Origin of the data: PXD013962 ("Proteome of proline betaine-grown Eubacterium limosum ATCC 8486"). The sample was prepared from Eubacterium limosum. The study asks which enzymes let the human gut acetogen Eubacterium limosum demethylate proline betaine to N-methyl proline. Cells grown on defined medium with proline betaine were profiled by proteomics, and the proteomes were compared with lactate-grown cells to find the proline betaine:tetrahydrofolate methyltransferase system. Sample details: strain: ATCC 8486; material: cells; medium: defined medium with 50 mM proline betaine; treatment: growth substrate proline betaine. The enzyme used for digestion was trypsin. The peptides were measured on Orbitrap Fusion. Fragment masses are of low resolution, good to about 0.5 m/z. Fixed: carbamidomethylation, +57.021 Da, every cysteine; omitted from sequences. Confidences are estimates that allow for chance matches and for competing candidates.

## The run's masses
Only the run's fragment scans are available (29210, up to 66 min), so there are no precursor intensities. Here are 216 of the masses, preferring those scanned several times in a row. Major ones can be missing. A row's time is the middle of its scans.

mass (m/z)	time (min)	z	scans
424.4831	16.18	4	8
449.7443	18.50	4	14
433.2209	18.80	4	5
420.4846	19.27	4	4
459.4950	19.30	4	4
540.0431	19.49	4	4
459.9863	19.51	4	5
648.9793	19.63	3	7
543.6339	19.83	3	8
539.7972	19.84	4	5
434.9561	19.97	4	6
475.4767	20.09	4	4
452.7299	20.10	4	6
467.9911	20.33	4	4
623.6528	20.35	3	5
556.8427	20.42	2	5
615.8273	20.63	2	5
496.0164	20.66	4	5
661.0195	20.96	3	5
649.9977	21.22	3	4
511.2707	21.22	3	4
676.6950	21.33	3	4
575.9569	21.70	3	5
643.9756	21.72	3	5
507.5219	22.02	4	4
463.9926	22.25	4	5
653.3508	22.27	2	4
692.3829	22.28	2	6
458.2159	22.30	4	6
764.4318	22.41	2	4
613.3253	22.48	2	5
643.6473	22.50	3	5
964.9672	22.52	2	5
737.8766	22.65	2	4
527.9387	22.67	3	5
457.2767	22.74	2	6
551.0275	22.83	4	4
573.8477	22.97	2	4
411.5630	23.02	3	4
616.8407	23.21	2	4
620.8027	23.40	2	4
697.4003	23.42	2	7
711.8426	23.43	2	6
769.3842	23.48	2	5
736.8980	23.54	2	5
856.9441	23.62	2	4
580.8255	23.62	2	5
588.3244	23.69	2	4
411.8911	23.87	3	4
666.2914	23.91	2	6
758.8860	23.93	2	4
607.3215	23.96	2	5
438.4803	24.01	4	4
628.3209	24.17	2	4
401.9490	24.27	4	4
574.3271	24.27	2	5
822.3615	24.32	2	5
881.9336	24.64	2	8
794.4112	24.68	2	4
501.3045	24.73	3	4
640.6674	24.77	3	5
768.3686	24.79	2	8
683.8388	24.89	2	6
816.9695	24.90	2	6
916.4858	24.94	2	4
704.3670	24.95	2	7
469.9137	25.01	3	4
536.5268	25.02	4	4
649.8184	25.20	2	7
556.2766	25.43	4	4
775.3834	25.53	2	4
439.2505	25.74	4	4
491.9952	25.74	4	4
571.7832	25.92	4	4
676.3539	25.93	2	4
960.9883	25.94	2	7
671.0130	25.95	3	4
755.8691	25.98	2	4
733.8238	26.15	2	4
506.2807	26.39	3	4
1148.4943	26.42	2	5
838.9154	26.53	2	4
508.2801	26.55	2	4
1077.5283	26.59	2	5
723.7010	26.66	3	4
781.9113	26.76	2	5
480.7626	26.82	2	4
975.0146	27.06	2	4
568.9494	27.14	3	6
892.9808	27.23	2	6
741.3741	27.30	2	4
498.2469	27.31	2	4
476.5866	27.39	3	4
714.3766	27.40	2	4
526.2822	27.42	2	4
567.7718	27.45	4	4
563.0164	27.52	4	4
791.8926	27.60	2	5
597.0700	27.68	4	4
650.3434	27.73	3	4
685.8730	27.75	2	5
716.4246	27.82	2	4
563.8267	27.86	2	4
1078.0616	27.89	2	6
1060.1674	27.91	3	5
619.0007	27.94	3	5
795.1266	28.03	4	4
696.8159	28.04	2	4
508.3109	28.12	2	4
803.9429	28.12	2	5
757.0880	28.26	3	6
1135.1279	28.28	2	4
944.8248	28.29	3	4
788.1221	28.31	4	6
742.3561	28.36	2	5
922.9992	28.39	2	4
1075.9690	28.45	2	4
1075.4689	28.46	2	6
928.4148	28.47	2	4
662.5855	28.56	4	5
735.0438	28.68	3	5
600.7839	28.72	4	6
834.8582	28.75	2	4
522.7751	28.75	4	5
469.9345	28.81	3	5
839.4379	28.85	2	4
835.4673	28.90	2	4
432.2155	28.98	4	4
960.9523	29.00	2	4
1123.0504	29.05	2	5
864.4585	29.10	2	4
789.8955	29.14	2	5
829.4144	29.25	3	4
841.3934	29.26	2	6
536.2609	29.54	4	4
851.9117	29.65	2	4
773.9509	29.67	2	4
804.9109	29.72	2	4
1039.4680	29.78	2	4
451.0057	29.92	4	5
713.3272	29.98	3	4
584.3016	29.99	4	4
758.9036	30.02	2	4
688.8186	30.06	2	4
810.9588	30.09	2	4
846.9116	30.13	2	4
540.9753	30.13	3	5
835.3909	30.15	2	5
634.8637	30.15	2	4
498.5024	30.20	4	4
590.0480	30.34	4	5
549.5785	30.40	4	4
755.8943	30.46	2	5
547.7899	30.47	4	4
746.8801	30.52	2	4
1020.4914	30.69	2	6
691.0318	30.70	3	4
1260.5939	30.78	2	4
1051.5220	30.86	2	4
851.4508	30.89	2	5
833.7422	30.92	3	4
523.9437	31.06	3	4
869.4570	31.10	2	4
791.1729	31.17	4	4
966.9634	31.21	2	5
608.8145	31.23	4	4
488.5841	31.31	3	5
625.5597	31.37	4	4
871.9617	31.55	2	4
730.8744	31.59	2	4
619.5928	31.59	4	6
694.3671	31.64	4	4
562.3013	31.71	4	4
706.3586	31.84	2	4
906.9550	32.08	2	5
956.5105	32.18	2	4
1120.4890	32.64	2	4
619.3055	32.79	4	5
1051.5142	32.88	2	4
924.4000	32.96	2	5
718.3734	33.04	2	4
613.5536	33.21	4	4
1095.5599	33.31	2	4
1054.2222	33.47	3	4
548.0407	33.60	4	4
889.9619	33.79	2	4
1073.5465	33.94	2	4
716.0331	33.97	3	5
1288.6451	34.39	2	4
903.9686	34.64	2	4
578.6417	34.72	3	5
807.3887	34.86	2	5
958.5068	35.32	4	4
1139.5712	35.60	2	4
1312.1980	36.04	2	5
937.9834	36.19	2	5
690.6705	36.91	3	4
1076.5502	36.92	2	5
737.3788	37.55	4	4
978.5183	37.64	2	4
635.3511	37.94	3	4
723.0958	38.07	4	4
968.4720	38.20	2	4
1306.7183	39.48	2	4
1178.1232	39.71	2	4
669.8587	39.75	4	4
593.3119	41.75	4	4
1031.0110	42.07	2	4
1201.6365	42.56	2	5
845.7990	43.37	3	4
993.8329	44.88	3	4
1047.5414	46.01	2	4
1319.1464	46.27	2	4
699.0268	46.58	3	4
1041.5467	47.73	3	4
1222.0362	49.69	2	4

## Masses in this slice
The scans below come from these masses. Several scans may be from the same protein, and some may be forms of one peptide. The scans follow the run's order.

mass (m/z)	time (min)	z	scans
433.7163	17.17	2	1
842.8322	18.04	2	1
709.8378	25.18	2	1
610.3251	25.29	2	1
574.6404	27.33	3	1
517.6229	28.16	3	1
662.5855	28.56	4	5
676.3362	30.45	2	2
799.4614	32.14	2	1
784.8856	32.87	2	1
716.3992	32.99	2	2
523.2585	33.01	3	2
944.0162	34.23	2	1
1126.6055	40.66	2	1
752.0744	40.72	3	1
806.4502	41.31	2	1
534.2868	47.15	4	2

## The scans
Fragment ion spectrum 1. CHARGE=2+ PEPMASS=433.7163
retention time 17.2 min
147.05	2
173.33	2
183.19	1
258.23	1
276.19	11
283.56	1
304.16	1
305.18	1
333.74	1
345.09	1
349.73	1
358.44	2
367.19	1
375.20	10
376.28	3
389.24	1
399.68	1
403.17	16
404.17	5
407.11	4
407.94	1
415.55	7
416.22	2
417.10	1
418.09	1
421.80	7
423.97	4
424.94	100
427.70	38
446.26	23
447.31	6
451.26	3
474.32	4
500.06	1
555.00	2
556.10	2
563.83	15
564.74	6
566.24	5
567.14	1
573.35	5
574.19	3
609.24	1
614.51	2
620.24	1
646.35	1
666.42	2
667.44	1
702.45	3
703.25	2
Top hit: EAGYAVEK - confident
From: 23S rRNA (Uracil-5-)-methyltransferase RumA (B2M23_02860, A0AAC9W249)
Fragment assignments: [(424.94, "prec-H2O++"), (446.26, "y4+"), (403.17, "b4-H2O+"), (276.19, "y2+"), (375.20, "y3+"), (447.31, "y4+ M+1"), (573.35, "b6-H2O+"), (404.17, "b4-H2O+ M+1"), (474.32, "b5-H2O+"), (702.45, "b7-H2O+"), (376.28, "y3+ M+1"), (666.42, "y6+"), (703.25, "b7-H2O+ M+1"), (667.44, "y6+ M+1")]

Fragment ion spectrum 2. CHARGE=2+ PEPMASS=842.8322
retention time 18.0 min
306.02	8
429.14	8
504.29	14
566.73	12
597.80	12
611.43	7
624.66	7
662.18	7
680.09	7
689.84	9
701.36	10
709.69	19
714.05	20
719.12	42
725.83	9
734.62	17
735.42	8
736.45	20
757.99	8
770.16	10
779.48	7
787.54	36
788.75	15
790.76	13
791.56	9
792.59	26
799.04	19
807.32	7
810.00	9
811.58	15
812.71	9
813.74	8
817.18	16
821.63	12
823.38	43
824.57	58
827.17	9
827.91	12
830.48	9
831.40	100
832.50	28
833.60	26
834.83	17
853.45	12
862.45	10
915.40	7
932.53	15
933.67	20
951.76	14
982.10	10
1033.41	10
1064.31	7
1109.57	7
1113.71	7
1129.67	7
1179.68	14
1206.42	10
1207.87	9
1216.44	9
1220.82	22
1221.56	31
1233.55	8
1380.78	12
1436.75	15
Top hit: TDCEDLQSDSSQGDK - fairly confident
From: 3-phosphoshikimate 1-carboxyvinyltransferase (aroA, A0AAC9QQZ5)
Fragment assignments: [(823.38, "y8+"), (1221.56, "b11-NH3+"), (792.59, "y14++"), (736.45, "y7+"), (932.53, "b8-NH3+"), (951.76, "y9+"), (1179.68, "y11+"), (862.45, "b7+"), (1064.31, "b9+")]

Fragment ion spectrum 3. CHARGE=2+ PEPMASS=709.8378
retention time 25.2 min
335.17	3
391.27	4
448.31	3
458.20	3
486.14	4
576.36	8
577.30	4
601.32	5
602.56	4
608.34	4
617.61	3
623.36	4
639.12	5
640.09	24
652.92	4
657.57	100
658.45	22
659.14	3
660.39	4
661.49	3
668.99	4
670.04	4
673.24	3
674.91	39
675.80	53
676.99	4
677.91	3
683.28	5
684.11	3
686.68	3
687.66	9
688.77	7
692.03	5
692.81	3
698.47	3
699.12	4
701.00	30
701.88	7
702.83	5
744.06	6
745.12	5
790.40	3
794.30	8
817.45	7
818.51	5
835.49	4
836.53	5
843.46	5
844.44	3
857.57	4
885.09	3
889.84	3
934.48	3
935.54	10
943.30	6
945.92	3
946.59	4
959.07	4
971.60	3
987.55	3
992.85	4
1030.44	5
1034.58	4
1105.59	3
Top hit: DAGSAAEAAVQICR - confident
From: 5-methyltetrahydrofolate--homocysteine methyltransferase (B2M23_15130, A0AAC9QWC5)
Fragment assignments: [(657.57, "y5-H2O+"), (675.80, "y5+"), (701.00, "prec-H2O++"), (658.45, "y5-H2O+ M+1"), (576.36, "y4+"), (817.45, "y7+"), (843.46, "b10+"), (577.30, "y4+ M+1"), (676.99, "y5+ M+1"), (946.59, "y8+"), (971.60, "b11+"), (448.31, "y3+"), (335.17, "y2+"), (844.44, "b10+ M+1"), (673.24, "b8+")]

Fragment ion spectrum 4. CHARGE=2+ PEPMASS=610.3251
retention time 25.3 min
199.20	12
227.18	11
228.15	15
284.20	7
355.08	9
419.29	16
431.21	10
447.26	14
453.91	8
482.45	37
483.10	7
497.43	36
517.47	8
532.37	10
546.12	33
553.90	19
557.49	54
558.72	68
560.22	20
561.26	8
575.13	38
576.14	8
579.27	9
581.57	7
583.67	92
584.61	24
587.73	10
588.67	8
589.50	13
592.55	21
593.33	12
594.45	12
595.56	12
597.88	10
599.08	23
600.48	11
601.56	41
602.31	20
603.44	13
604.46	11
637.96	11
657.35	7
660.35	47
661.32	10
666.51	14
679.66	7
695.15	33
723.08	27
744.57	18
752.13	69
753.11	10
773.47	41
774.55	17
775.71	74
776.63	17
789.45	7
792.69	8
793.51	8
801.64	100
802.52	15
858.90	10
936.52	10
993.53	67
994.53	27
Top hit: LLGYLNDQQR - confident
From: Crp/Fnr family transcriptional regulator (B2M23_17950, A0AAC9QX19)
Fragment assignments: [(993.53, "y8+"), (660.35, "y5+"), (773.47, "y6+"), (601.56, "prec-H2O++"), (497.43, "y8++"), (546.12, "y4+"), (994.53, "y8+ M+1"), (553.90, "y9++"), (774.55, "y6+ M+1"), (419.29, "a4+"), (447.26, "b4+"), (199.20, "a2+"), (227.18, "b2+"), (936.52, "y7+"), (431.21, "y3+"), (532.37, "a5+"), (661.32, "y5+ M+1"), (789.45, "b7+"), (284.20, "b3+"), (657.35, "b6-NH3+")]

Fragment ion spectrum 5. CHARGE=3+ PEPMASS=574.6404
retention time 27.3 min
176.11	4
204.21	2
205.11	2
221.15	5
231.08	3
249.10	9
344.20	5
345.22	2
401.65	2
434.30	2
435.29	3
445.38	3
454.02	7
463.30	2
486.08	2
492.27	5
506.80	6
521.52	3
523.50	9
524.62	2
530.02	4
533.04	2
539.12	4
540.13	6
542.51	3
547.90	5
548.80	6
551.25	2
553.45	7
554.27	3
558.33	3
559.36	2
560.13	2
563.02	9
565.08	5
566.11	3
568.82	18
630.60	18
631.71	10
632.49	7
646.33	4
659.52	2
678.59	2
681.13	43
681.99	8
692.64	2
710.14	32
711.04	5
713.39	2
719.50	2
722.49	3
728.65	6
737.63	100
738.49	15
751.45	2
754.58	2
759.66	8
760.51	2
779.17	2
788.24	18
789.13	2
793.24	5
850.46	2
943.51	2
Top hit: FTLTITGVSRPDTEGK - confident
From: 3-phosphoshikimate 1-carboxyvinyltransferase (aroA, A0AAC9QQZ5)
Fragment assignments: [(737.63, "y14++"), (681.13, "y13++"), (788.24, "y15++ or b15++"), (630.60, "y12++"), (568.82, "prec-H2O+++"), (523.50, "y10++"), (249.10, "b2+"), (759.66, "b14++"), (221.15, "a2+"), (344.20, "b3-H2O+"), (646.33, "y6+"), (558.33, "b5-H2O+"), (231.08, "b2-H2O+"), (434.30, "y4+"), (204.21, "y2+"), (463.30, "b4+")]

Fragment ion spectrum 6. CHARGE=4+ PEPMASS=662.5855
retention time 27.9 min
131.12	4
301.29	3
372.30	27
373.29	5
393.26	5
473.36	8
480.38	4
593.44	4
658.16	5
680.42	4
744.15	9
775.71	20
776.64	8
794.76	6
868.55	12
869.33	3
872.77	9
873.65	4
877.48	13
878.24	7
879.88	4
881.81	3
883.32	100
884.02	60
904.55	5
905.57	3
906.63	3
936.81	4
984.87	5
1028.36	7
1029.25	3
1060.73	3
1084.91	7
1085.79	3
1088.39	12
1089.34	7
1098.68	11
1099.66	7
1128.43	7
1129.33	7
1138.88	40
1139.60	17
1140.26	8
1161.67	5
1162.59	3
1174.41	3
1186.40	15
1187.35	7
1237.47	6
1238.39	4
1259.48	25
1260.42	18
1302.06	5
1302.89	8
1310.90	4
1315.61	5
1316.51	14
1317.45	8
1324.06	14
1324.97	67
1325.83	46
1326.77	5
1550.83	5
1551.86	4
Top hit: unidentified

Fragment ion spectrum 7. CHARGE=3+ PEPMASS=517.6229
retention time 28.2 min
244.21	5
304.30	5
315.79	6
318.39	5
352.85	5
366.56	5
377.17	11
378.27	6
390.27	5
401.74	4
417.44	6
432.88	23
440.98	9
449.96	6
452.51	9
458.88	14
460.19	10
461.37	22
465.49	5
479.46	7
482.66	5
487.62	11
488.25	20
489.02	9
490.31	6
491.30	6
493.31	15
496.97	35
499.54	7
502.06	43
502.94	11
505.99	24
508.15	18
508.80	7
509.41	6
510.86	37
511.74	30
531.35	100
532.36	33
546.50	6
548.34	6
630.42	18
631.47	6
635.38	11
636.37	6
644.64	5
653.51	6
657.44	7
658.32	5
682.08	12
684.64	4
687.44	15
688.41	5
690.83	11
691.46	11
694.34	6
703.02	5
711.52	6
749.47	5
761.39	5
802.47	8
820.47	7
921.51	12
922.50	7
Top hit: GILHTINDGVADVVK - confident
From: 23S rRNA (Uracil-5-)-methyltransferase RumA (B2M23_02860, A0AAC9W249)
Fragment assignments: [(531.35, "y5+"), (502.06, "b10-H2O++"), (510.86, "b10++"), (532.36, "y5+ M+1"), (432.88, "b8++"), (461.37, "b9++"), (630.42, "y6+"), (687.44, "y7+"), (458.88, "y9++"), (921.51, "b9+"), (682.08, "y13-H2O++"), (690.83, "y13++"), (635.38, "b6+"), (460.19, "y4+"), (452.51, "b9-H2O++"), (802.47, "y8+"), (922.50, "b9+ M+1"), (631.47, "y6+ M+1"), (636.37, "b6+ M+1"), (546.50, "b11++"), (653.51, "b13++"), (703.02, "b14++"), (749.47, "b7+"), (688.41, "y7+ M+1"), (401.74, "y8++")]

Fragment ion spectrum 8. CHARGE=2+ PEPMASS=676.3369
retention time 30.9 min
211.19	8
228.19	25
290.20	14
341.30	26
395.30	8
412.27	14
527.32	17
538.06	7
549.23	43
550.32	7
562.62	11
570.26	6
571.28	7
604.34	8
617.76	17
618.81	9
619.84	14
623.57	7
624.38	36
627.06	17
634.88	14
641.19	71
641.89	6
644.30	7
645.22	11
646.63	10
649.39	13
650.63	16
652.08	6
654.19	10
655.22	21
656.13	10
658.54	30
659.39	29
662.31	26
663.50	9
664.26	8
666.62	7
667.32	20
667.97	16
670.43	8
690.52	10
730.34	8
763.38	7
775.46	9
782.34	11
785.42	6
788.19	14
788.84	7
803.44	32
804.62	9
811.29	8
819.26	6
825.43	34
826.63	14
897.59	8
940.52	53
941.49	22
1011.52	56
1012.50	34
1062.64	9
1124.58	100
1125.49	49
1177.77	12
Top hit: VQLADYLCVDR - confident
From: Crp/Fnr family transcriptional regulator (B2M23_17950, A0AAC9QX19)
Fragment assignments: [(1124.58, "y9+"), (1011.52, "y8+"), (940.52, "y7+"), (1125.49, "y9+ M+1"), (549.23, "y4+"), (1012.50, "y8+ M+1"), (825.43, "y6+"), (803.44, "b7+"), (341.30, "b3+"), (662.31, "y5+"), (228.19, "b2+"), (941.49, "y7+ M+1"), (667.32, "prec-H2O++"), (627.06, "y10++"), (527.32, "b5+"), (412.27, "b4+"), (290.20, "y2+"), (690.52, "b6+"), (1062.64, "b9+"), (804.62, "b7+ M+1"), (663.50, "y5+ M+1"), (775.46, "a7+"), (211.19, "b2-NH3+"), (395.30, "b4-NH3+"), (550.32, "y4+ M+1"), (644.30, "y5-H2O+"), (785.42, "b7-H2O+")]

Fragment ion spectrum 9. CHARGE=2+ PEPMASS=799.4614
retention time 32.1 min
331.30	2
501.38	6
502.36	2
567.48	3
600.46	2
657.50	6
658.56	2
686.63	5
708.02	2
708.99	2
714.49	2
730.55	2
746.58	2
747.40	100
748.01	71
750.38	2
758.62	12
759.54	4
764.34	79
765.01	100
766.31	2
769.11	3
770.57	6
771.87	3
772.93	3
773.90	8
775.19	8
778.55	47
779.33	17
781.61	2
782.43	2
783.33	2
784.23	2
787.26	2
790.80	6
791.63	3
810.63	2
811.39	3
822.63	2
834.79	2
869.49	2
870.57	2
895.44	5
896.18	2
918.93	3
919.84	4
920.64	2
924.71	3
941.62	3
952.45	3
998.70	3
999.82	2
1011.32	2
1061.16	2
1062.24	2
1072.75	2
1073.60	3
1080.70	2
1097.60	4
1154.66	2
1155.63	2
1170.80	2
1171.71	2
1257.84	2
Top hit: ILNSGDEVIGVGILAK - fairly confident
From: Crp/Fnr family transcriptional regulator (B2M23_17950, A0AAC9QX19)
Fragment assignments: [(501.38, "y5+"), (770.57, "y8+"), (657.50, "y7+"), (686.63, "y14++"), (1097.60, "b11+"), (811.39, "b8-NH3+"), (941.62, "b9+"), (1170.80, "y12+"), (1257.84, "y13+"), (658.56, "y7+ M+1"), (502.36, "y5+ M+1"), (1154.66, "b12+"), (1171.71, "y12+ M+1"), (331.30, "y3+")]

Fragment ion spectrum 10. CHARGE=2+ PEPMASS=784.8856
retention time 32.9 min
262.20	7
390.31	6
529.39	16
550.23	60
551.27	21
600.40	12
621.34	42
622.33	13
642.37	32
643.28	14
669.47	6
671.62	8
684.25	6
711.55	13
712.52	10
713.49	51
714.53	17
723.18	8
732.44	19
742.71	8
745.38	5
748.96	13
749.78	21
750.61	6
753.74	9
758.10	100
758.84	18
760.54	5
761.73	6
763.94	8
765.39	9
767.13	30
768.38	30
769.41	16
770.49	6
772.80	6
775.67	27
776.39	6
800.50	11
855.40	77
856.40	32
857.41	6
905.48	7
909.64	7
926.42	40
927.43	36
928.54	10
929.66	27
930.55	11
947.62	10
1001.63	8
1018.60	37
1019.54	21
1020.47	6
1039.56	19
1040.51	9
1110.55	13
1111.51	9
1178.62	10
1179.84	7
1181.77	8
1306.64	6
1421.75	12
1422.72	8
Top hit: IAMAAAIASFACQDK as its M+1 isotope - confident
From: 3-phosphoshikimate 1-carboxyvinyltransferase (aroA, A0AAC9QQZ5)
Fragment assignments: [(855.40, "y7+"), (550.23, "y4+"), (713.49, "b8+"), (621.34, "y5+"), (926.42, "y8+"), (1018.60, "b11+"), (856.40, "y7+ M+1"), (642.37, "b7+"), (768.38, "y6+"), (775.67, "prec-H2O++"), (1019.54, "b11+ M+1"), (551.27, "y4+ M+1"), (1039.56, "y9+"), (714.53, "b8+ M+1"), (769.41, "y6+ M+1"), (529.39, "b6+"), (643.28, "b7+ M+1"), (1110.55, "y10+"), (622.33, "y5+ M+1"), (1421.75, "b14+"), (800.50, "b9+"), (1178.62, "b12+"), (947.62, "b10+"), (1040.51, "y9+ M+1"), (1111.51, "y10+ M+1"), (1181.77, "y11+"), (1422.72, "b14+ M+1"), (262.20, "y2+"), (390.31, "y3+"), (1306.64, "b13+")]

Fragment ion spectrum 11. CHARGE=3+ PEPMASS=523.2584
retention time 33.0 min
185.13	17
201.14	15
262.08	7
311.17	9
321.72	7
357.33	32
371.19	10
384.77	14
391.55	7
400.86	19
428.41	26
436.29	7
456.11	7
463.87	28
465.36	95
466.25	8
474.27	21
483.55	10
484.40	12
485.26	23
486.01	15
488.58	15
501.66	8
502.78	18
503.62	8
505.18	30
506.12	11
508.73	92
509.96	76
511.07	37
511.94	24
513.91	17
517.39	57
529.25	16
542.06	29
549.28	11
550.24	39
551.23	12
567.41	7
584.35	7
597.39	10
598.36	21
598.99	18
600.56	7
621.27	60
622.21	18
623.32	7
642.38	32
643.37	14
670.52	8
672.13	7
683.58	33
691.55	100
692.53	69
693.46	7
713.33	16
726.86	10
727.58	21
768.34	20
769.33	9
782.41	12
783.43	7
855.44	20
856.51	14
Top hit: IAMAAAIASFACQDK - confident
From: 3-phosphoshikimate 1-carboxyvinyltransferase (aroA, A0AAC9QQZ5)
Fragment assignments: [(465.36, "b10-H2O++"), (621.27, "y5+"), (517.39, "prec-H2O+++"), (550.24, "y4+"), (642.38, "b7+"), (357.33, "b8++"), (463.87, "y8++"), (428.41, "y7++"), (474.27, "b10++"), (855.44, "y7+"), (768.34, "y6+"), (400.86, "b9++"), (622.21, "y5+ M+1"), (185.13, "b2+"), (529.25, "b6+"), (713.33, "b8+"), (643.37, "b7+ M+1"), (856.51, "y7+ M+1"), (384.77, "y6++"), (551.23, "y4+ M+1"), (782.41, "b9-H2O+"), (769.33, "y6+ M+1"), (311.17, "y5++"), (321.72, "b7++"), (262.08, "y2+"), (783.43, "b9-H2O+ M+1")]

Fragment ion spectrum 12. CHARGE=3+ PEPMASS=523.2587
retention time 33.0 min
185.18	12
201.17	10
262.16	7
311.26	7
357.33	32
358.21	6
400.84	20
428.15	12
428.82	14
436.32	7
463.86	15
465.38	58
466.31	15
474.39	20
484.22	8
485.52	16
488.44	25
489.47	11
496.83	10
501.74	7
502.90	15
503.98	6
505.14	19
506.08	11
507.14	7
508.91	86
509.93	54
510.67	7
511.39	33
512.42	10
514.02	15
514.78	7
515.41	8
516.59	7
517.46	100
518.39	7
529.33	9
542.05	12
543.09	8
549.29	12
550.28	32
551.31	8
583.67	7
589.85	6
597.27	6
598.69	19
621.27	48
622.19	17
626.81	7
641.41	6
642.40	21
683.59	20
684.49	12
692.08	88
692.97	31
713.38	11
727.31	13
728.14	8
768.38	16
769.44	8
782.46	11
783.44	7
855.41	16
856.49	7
Same precursor as scan 11 and at about the same time. The peaks in common include that scan's y2+, y4+, y5+, y5++, y6+, y7+, y7++ and y8++.
Top hit: IAMAAAIASFACQDK - confident
From: 3-phosphoshikimate 1-carboxyvinyltransferase (aroA, A0AAC9QQZ5)
Fragment assignments: [(517.46, "prec-H2O+++"), (692.08, "y13++"), (465.38, "b10-H2O++"), (621.27, "y5+"), (511.39, "b6-H2O+ or y9-H2O++"), (550.28, "y4+"), (357.33, "b8++"), (642.40, "b7+"), (474.39, "b10++"), (400.84, "b9++"), (622.19, "y5+ M+1"), (768.38, "y6+"), (855.41, "y7+"), (463.86, "y8++"), (185.18, "b2+"), (428.15, "y7++"), (782.46, "b9-H2O+"), (713.38, "b8+"), (529.33, "b6+"), (769.44, "y6+ M+1"), (551.31, "y4+ M+1"), (626.81, "y12++"), (311.26, "y5++"), (783.44, "b9-H2O+ M+1"), (856.49, "y7+ M+1"), (262.16, "y2+"), (589.85, "b12++")]

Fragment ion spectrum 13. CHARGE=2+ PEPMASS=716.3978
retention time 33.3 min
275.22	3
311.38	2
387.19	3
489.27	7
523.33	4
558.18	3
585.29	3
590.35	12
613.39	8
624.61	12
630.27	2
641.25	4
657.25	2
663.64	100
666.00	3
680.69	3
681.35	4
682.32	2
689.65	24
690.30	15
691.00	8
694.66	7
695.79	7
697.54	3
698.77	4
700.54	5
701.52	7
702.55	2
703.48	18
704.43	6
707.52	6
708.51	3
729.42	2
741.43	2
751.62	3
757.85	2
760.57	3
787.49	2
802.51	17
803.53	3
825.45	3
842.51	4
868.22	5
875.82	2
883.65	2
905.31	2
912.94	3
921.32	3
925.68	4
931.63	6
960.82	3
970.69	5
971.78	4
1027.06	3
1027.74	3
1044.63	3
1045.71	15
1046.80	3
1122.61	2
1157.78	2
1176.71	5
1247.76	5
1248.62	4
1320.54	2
Top hit: LAAMNEVLTTLGAK - confident
From: 3-phosphoshikimate 1-carboxyvinyltransferase (aroA, A0AAC9QQZ5)
Fragment assignments: [(703.48, "y7+"), (802.51, "y8+"), (1045.71, "y10+"), (624.61, "y12++"), (590.35, "y6+"), (613.39, "b6-NH3+"), (489.27, "y5+"), (931.63, "y9+"), (704.43, "y7+ M+1"), (707.52, "prec-H2O++"), (1247.76, "y12+"), (1176.71, "y11+"), (1248.62, "y12+ M+1"), (842.51, "b8+"), (523.33, "y10++"), (1046.80, "y10+ M+1"), (825.45, "b8-NH3+"), (803.53, "y8+ M+1"), (1044.63, "b10+"), (275.22, "y3+"), (387.19, "b4+"), (729.42, "b7+"), (630.27, "b6+"), (1157.78, "b11+")]

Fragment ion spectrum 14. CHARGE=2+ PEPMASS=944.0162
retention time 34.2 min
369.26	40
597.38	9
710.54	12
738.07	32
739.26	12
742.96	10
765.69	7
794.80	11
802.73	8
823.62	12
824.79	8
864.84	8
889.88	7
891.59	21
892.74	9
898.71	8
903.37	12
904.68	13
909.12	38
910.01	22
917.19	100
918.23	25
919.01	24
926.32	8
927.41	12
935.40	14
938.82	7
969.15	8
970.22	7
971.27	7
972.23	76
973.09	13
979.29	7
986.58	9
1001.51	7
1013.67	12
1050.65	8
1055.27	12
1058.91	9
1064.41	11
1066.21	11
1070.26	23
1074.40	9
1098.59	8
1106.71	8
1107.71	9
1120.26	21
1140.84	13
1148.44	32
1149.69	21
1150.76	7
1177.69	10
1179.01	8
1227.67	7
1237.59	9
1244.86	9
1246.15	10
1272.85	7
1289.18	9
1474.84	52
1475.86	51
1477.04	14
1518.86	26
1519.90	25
Top hit: VAELPDNPDIIILDPPR - fairly confident
From: 23S rRNA (Uracil-5-)-methyltransferase RumA (B2M23_02860, A0AAC9W249)
Fragment assignments: [(1474.84, "y13+"), (1475.86, "y13+ M+1"), (369.26, "y3+"), (738.07, "y13++"), (1518.86, "b14+"), (1519.90, "b14+ M+1"), (710.54, "y6+"), (823.62, "y7+"), (1177.69, "b11+"), (597.38, "y5+"), (824.79, "y7+ M+1"), (1272.85, "b12-H2O+")]

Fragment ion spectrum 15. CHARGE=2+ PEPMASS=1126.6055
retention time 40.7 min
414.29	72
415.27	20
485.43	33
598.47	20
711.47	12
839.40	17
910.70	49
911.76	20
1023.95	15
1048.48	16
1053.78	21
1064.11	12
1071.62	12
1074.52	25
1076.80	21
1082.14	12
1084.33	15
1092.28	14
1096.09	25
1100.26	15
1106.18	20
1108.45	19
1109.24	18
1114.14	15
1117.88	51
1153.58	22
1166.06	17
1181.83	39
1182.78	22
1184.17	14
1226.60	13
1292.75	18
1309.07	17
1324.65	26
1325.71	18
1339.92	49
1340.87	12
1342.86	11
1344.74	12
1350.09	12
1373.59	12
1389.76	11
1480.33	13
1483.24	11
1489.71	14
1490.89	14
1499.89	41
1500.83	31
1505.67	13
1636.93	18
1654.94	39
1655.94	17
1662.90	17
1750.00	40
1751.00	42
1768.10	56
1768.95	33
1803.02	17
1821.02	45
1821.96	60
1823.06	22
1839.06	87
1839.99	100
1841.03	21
Top hit: TIFDLYCGTGTIAQILAPVAK - confident
From: 23S rRNA (Uracil-5-)-methyltransferase RumA (B2M23_02860, A0AAC9W249)
Fragment assignments: [(1839.99, "b17+ M+1"), (1839.06, "b17+"), (414.29, "y4+"), (1768.10, "b16+"), (1117.88, "prec-H2O++"), (910.70, "y9+"), (1339.92, "y14+"), (1821.02, "b17-H2O+"), (1751.00, "b16-H2O+ M+1"), (1499.89, "y15+"), (1750.00, "b16-H2O+"), (1654.94, "b15+"), (1181.83, "y12+"), (1768.95, "b16+ M+1"), (485.43, "y5+"), (1500.83, "y15+ M+1"), (1324.65, "b12-H2O+"), (1182.78, "y12+ M+1"), (598.47, "y6+"), (911.76, "y9+ M+1"), (415.27, "y4+ M+1"), (1636.93, "b15-H2O+"), (1325.71, "b12-H2O+ M+1"), (1662.90, "y16+"), (1655.94, "b15+ M+1"), (1340.87, "y14+ M+1"), (1071.62, "b9+"), (711.47, "y7+"), (1342.86, "b12+")]

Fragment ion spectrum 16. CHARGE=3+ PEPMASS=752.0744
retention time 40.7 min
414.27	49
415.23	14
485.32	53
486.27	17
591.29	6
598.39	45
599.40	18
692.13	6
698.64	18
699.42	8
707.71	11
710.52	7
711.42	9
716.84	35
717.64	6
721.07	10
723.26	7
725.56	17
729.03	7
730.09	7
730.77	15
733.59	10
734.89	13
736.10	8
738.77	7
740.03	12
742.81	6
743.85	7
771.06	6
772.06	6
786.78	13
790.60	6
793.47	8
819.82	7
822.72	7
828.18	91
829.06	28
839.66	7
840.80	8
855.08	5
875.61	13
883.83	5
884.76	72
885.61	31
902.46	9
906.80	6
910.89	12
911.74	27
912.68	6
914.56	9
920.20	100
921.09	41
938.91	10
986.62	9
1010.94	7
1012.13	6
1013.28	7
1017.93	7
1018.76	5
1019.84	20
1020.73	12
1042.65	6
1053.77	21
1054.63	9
Top hit: TIFDLYCGTGTIAQILAPVAK as its M+2 isotope - fairly confident
From: 23S rRNA (Uracil-5-)-methyltransferase RumA (B2M23_02860, A0AAC9W249)
Fragment assignments: [(920.20, "b17++"), (828.18, "b15++"), (884.76, "b16++"), (485.32, "y5+"), (414.27, "y4+"), (598.39, "y6+"), (1053.77, "b20++"), (1019.84, "y19++"), (599.40, "y6+ M+1"), (486.27, "y5+ M+1"), (415.23, "y4+ M+1"), (875.61, "b16-H2O++"), (707.71, "b13++"), (711.42, "y7+"), (839.66, "y8+"), (591.29, "y12++")]

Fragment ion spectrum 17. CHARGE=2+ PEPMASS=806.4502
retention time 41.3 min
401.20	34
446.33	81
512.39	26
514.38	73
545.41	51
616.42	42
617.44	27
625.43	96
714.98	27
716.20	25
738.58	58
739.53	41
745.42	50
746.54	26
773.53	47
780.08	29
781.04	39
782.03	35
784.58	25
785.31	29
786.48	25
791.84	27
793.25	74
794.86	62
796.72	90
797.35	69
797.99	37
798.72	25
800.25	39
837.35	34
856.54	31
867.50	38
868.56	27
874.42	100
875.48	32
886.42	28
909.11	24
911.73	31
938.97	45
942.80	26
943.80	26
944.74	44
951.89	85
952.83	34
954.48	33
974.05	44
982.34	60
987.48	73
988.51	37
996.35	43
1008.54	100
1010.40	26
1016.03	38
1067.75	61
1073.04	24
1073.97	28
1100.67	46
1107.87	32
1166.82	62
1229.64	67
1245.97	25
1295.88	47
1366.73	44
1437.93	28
Top hit: VIGIELIEEAVEAAR - confident
From: 23S rRNA (Uracil-5-)-methyltransferase RumA (B2M23_02860, A0AAC9W249)
Fragment assignments: [(874.42, "y8+"), (625.43, "b6+"), (446.33, "y4+"), (987.48, "y9+"), (797.35, "prec-H2O++"), (1229.64, "y11+"), (1166.82, "b11+"), (1067.75, "b10+"), (738.58, "b7+"), (545.41, "y5+"), (745.42, "y7+"), (1295.88, "b12+"), (1100.67, "y10+"), (1366.73, "b13+"), (616.42, "y6+"), (867.50, "b8+"), (988.51, "y9+ M+1"), (875.48, "y8+ M+1"), (1437.93, "b14+"), (868.56, "b8+ M+1"), (512.39, "b5+"), (746.54, "y7+ M+1")]

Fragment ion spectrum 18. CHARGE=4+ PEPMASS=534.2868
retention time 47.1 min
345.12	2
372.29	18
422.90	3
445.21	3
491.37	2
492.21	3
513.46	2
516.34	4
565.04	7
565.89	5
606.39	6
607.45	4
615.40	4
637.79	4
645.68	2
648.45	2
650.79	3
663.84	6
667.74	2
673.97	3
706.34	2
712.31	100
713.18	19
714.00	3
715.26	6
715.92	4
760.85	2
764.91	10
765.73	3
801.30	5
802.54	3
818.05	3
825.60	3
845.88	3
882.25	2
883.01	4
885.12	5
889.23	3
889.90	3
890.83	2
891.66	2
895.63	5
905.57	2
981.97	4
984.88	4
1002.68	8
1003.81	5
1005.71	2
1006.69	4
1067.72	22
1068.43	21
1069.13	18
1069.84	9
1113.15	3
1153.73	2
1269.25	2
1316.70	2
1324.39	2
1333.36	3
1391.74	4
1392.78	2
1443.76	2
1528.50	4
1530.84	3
Top hit: not identified

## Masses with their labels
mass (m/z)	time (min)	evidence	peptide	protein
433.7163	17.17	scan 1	EAGYAVEK	23S rRNA (Uracil-5-)-methyltransferase RumA (A0AAC9W249)
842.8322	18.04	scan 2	TDCEDLQSDSSQGDK	aroA
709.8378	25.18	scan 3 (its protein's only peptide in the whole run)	DAGSAAEAAVQICR	5-methyltetrahydrofolate--homocysteine methyltransferase (A0AAC9QWC5) (rests on one peptide)
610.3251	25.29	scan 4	LLGYLNDQQR	Crp/Fnr family transcriptional regulator (A0AAC9QX19)
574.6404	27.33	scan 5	FTLTITGVSRPDTEGK	aroA
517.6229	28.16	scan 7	GILHTINDGVADVVK	23S rRNA (Uracil-5-)-methyltransferase RumA (A0AAC9W249)
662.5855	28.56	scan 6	unknown	-
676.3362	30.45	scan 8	VQLADYLCVDR	Crp/Fnr family transcriptional regulator (A0AAC9QX19)
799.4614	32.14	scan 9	ILNSGDEVIGVGILAK	Crp/Fnr family transcriptional regulator (A0AAC9QX19)
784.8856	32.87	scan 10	IAMAAAIASFACQDK as its M+1 isotope	aroA
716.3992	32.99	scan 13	LAAMNEVLTTLGAK	aroA
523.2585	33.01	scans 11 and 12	IAMAAAIASFACQDK	aroA
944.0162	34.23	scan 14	VAELPDNPDIIILDPPR	23S rRNA (Uracil-5-)-methyltransferase RumA (A0AAC9W249)
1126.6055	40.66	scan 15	TIFDLYCGTGTIAQILAPVAK	23S rRNA (Uracil-5-)-methyltransferase RumA (A0AAC9W249)
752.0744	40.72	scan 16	TIFDLYCGTGTIAQILAPVAK as its M+2 isotope	23S rRNA (Uracil-5-)-methyltransferase RumA (A0AAC9W249)
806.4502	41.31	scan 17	VIGIELIEEAVEAAR	23S rRNA (Uracil-5-)-methyltransferase RumA (A0AAC9W249)
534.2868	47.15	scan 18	unknown	-

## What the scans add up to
- Scans 1, 7, 14, 15, 16 and 17: 5 peptides of 23S rRNA (Uracil-5-)-methyltransferase RumA (B2M23_02860, A0AAC9W249). These scans cover residues 245-259, 314-334, 336-350, 372-388 and 426-433 of its 454 residues.
- Scans 2, 5, 10, 11, 12 and 13: 4 peptides of 3-phosphoshikimate 1-carboxyvinyltransferase (aroA, A0AAC9QQZ5). These scans cover residues 73-88, 258-272, 343-356 and 385-399 of its 433 residues.
- Scans 4, 8 and 9: 3 peptides of Crp/Fnr family transcriptional regulator (B2M23_17950, A0AAC9QX19). These scans cover residues 46-61, 164-173 and 187-197 of its 230 residues.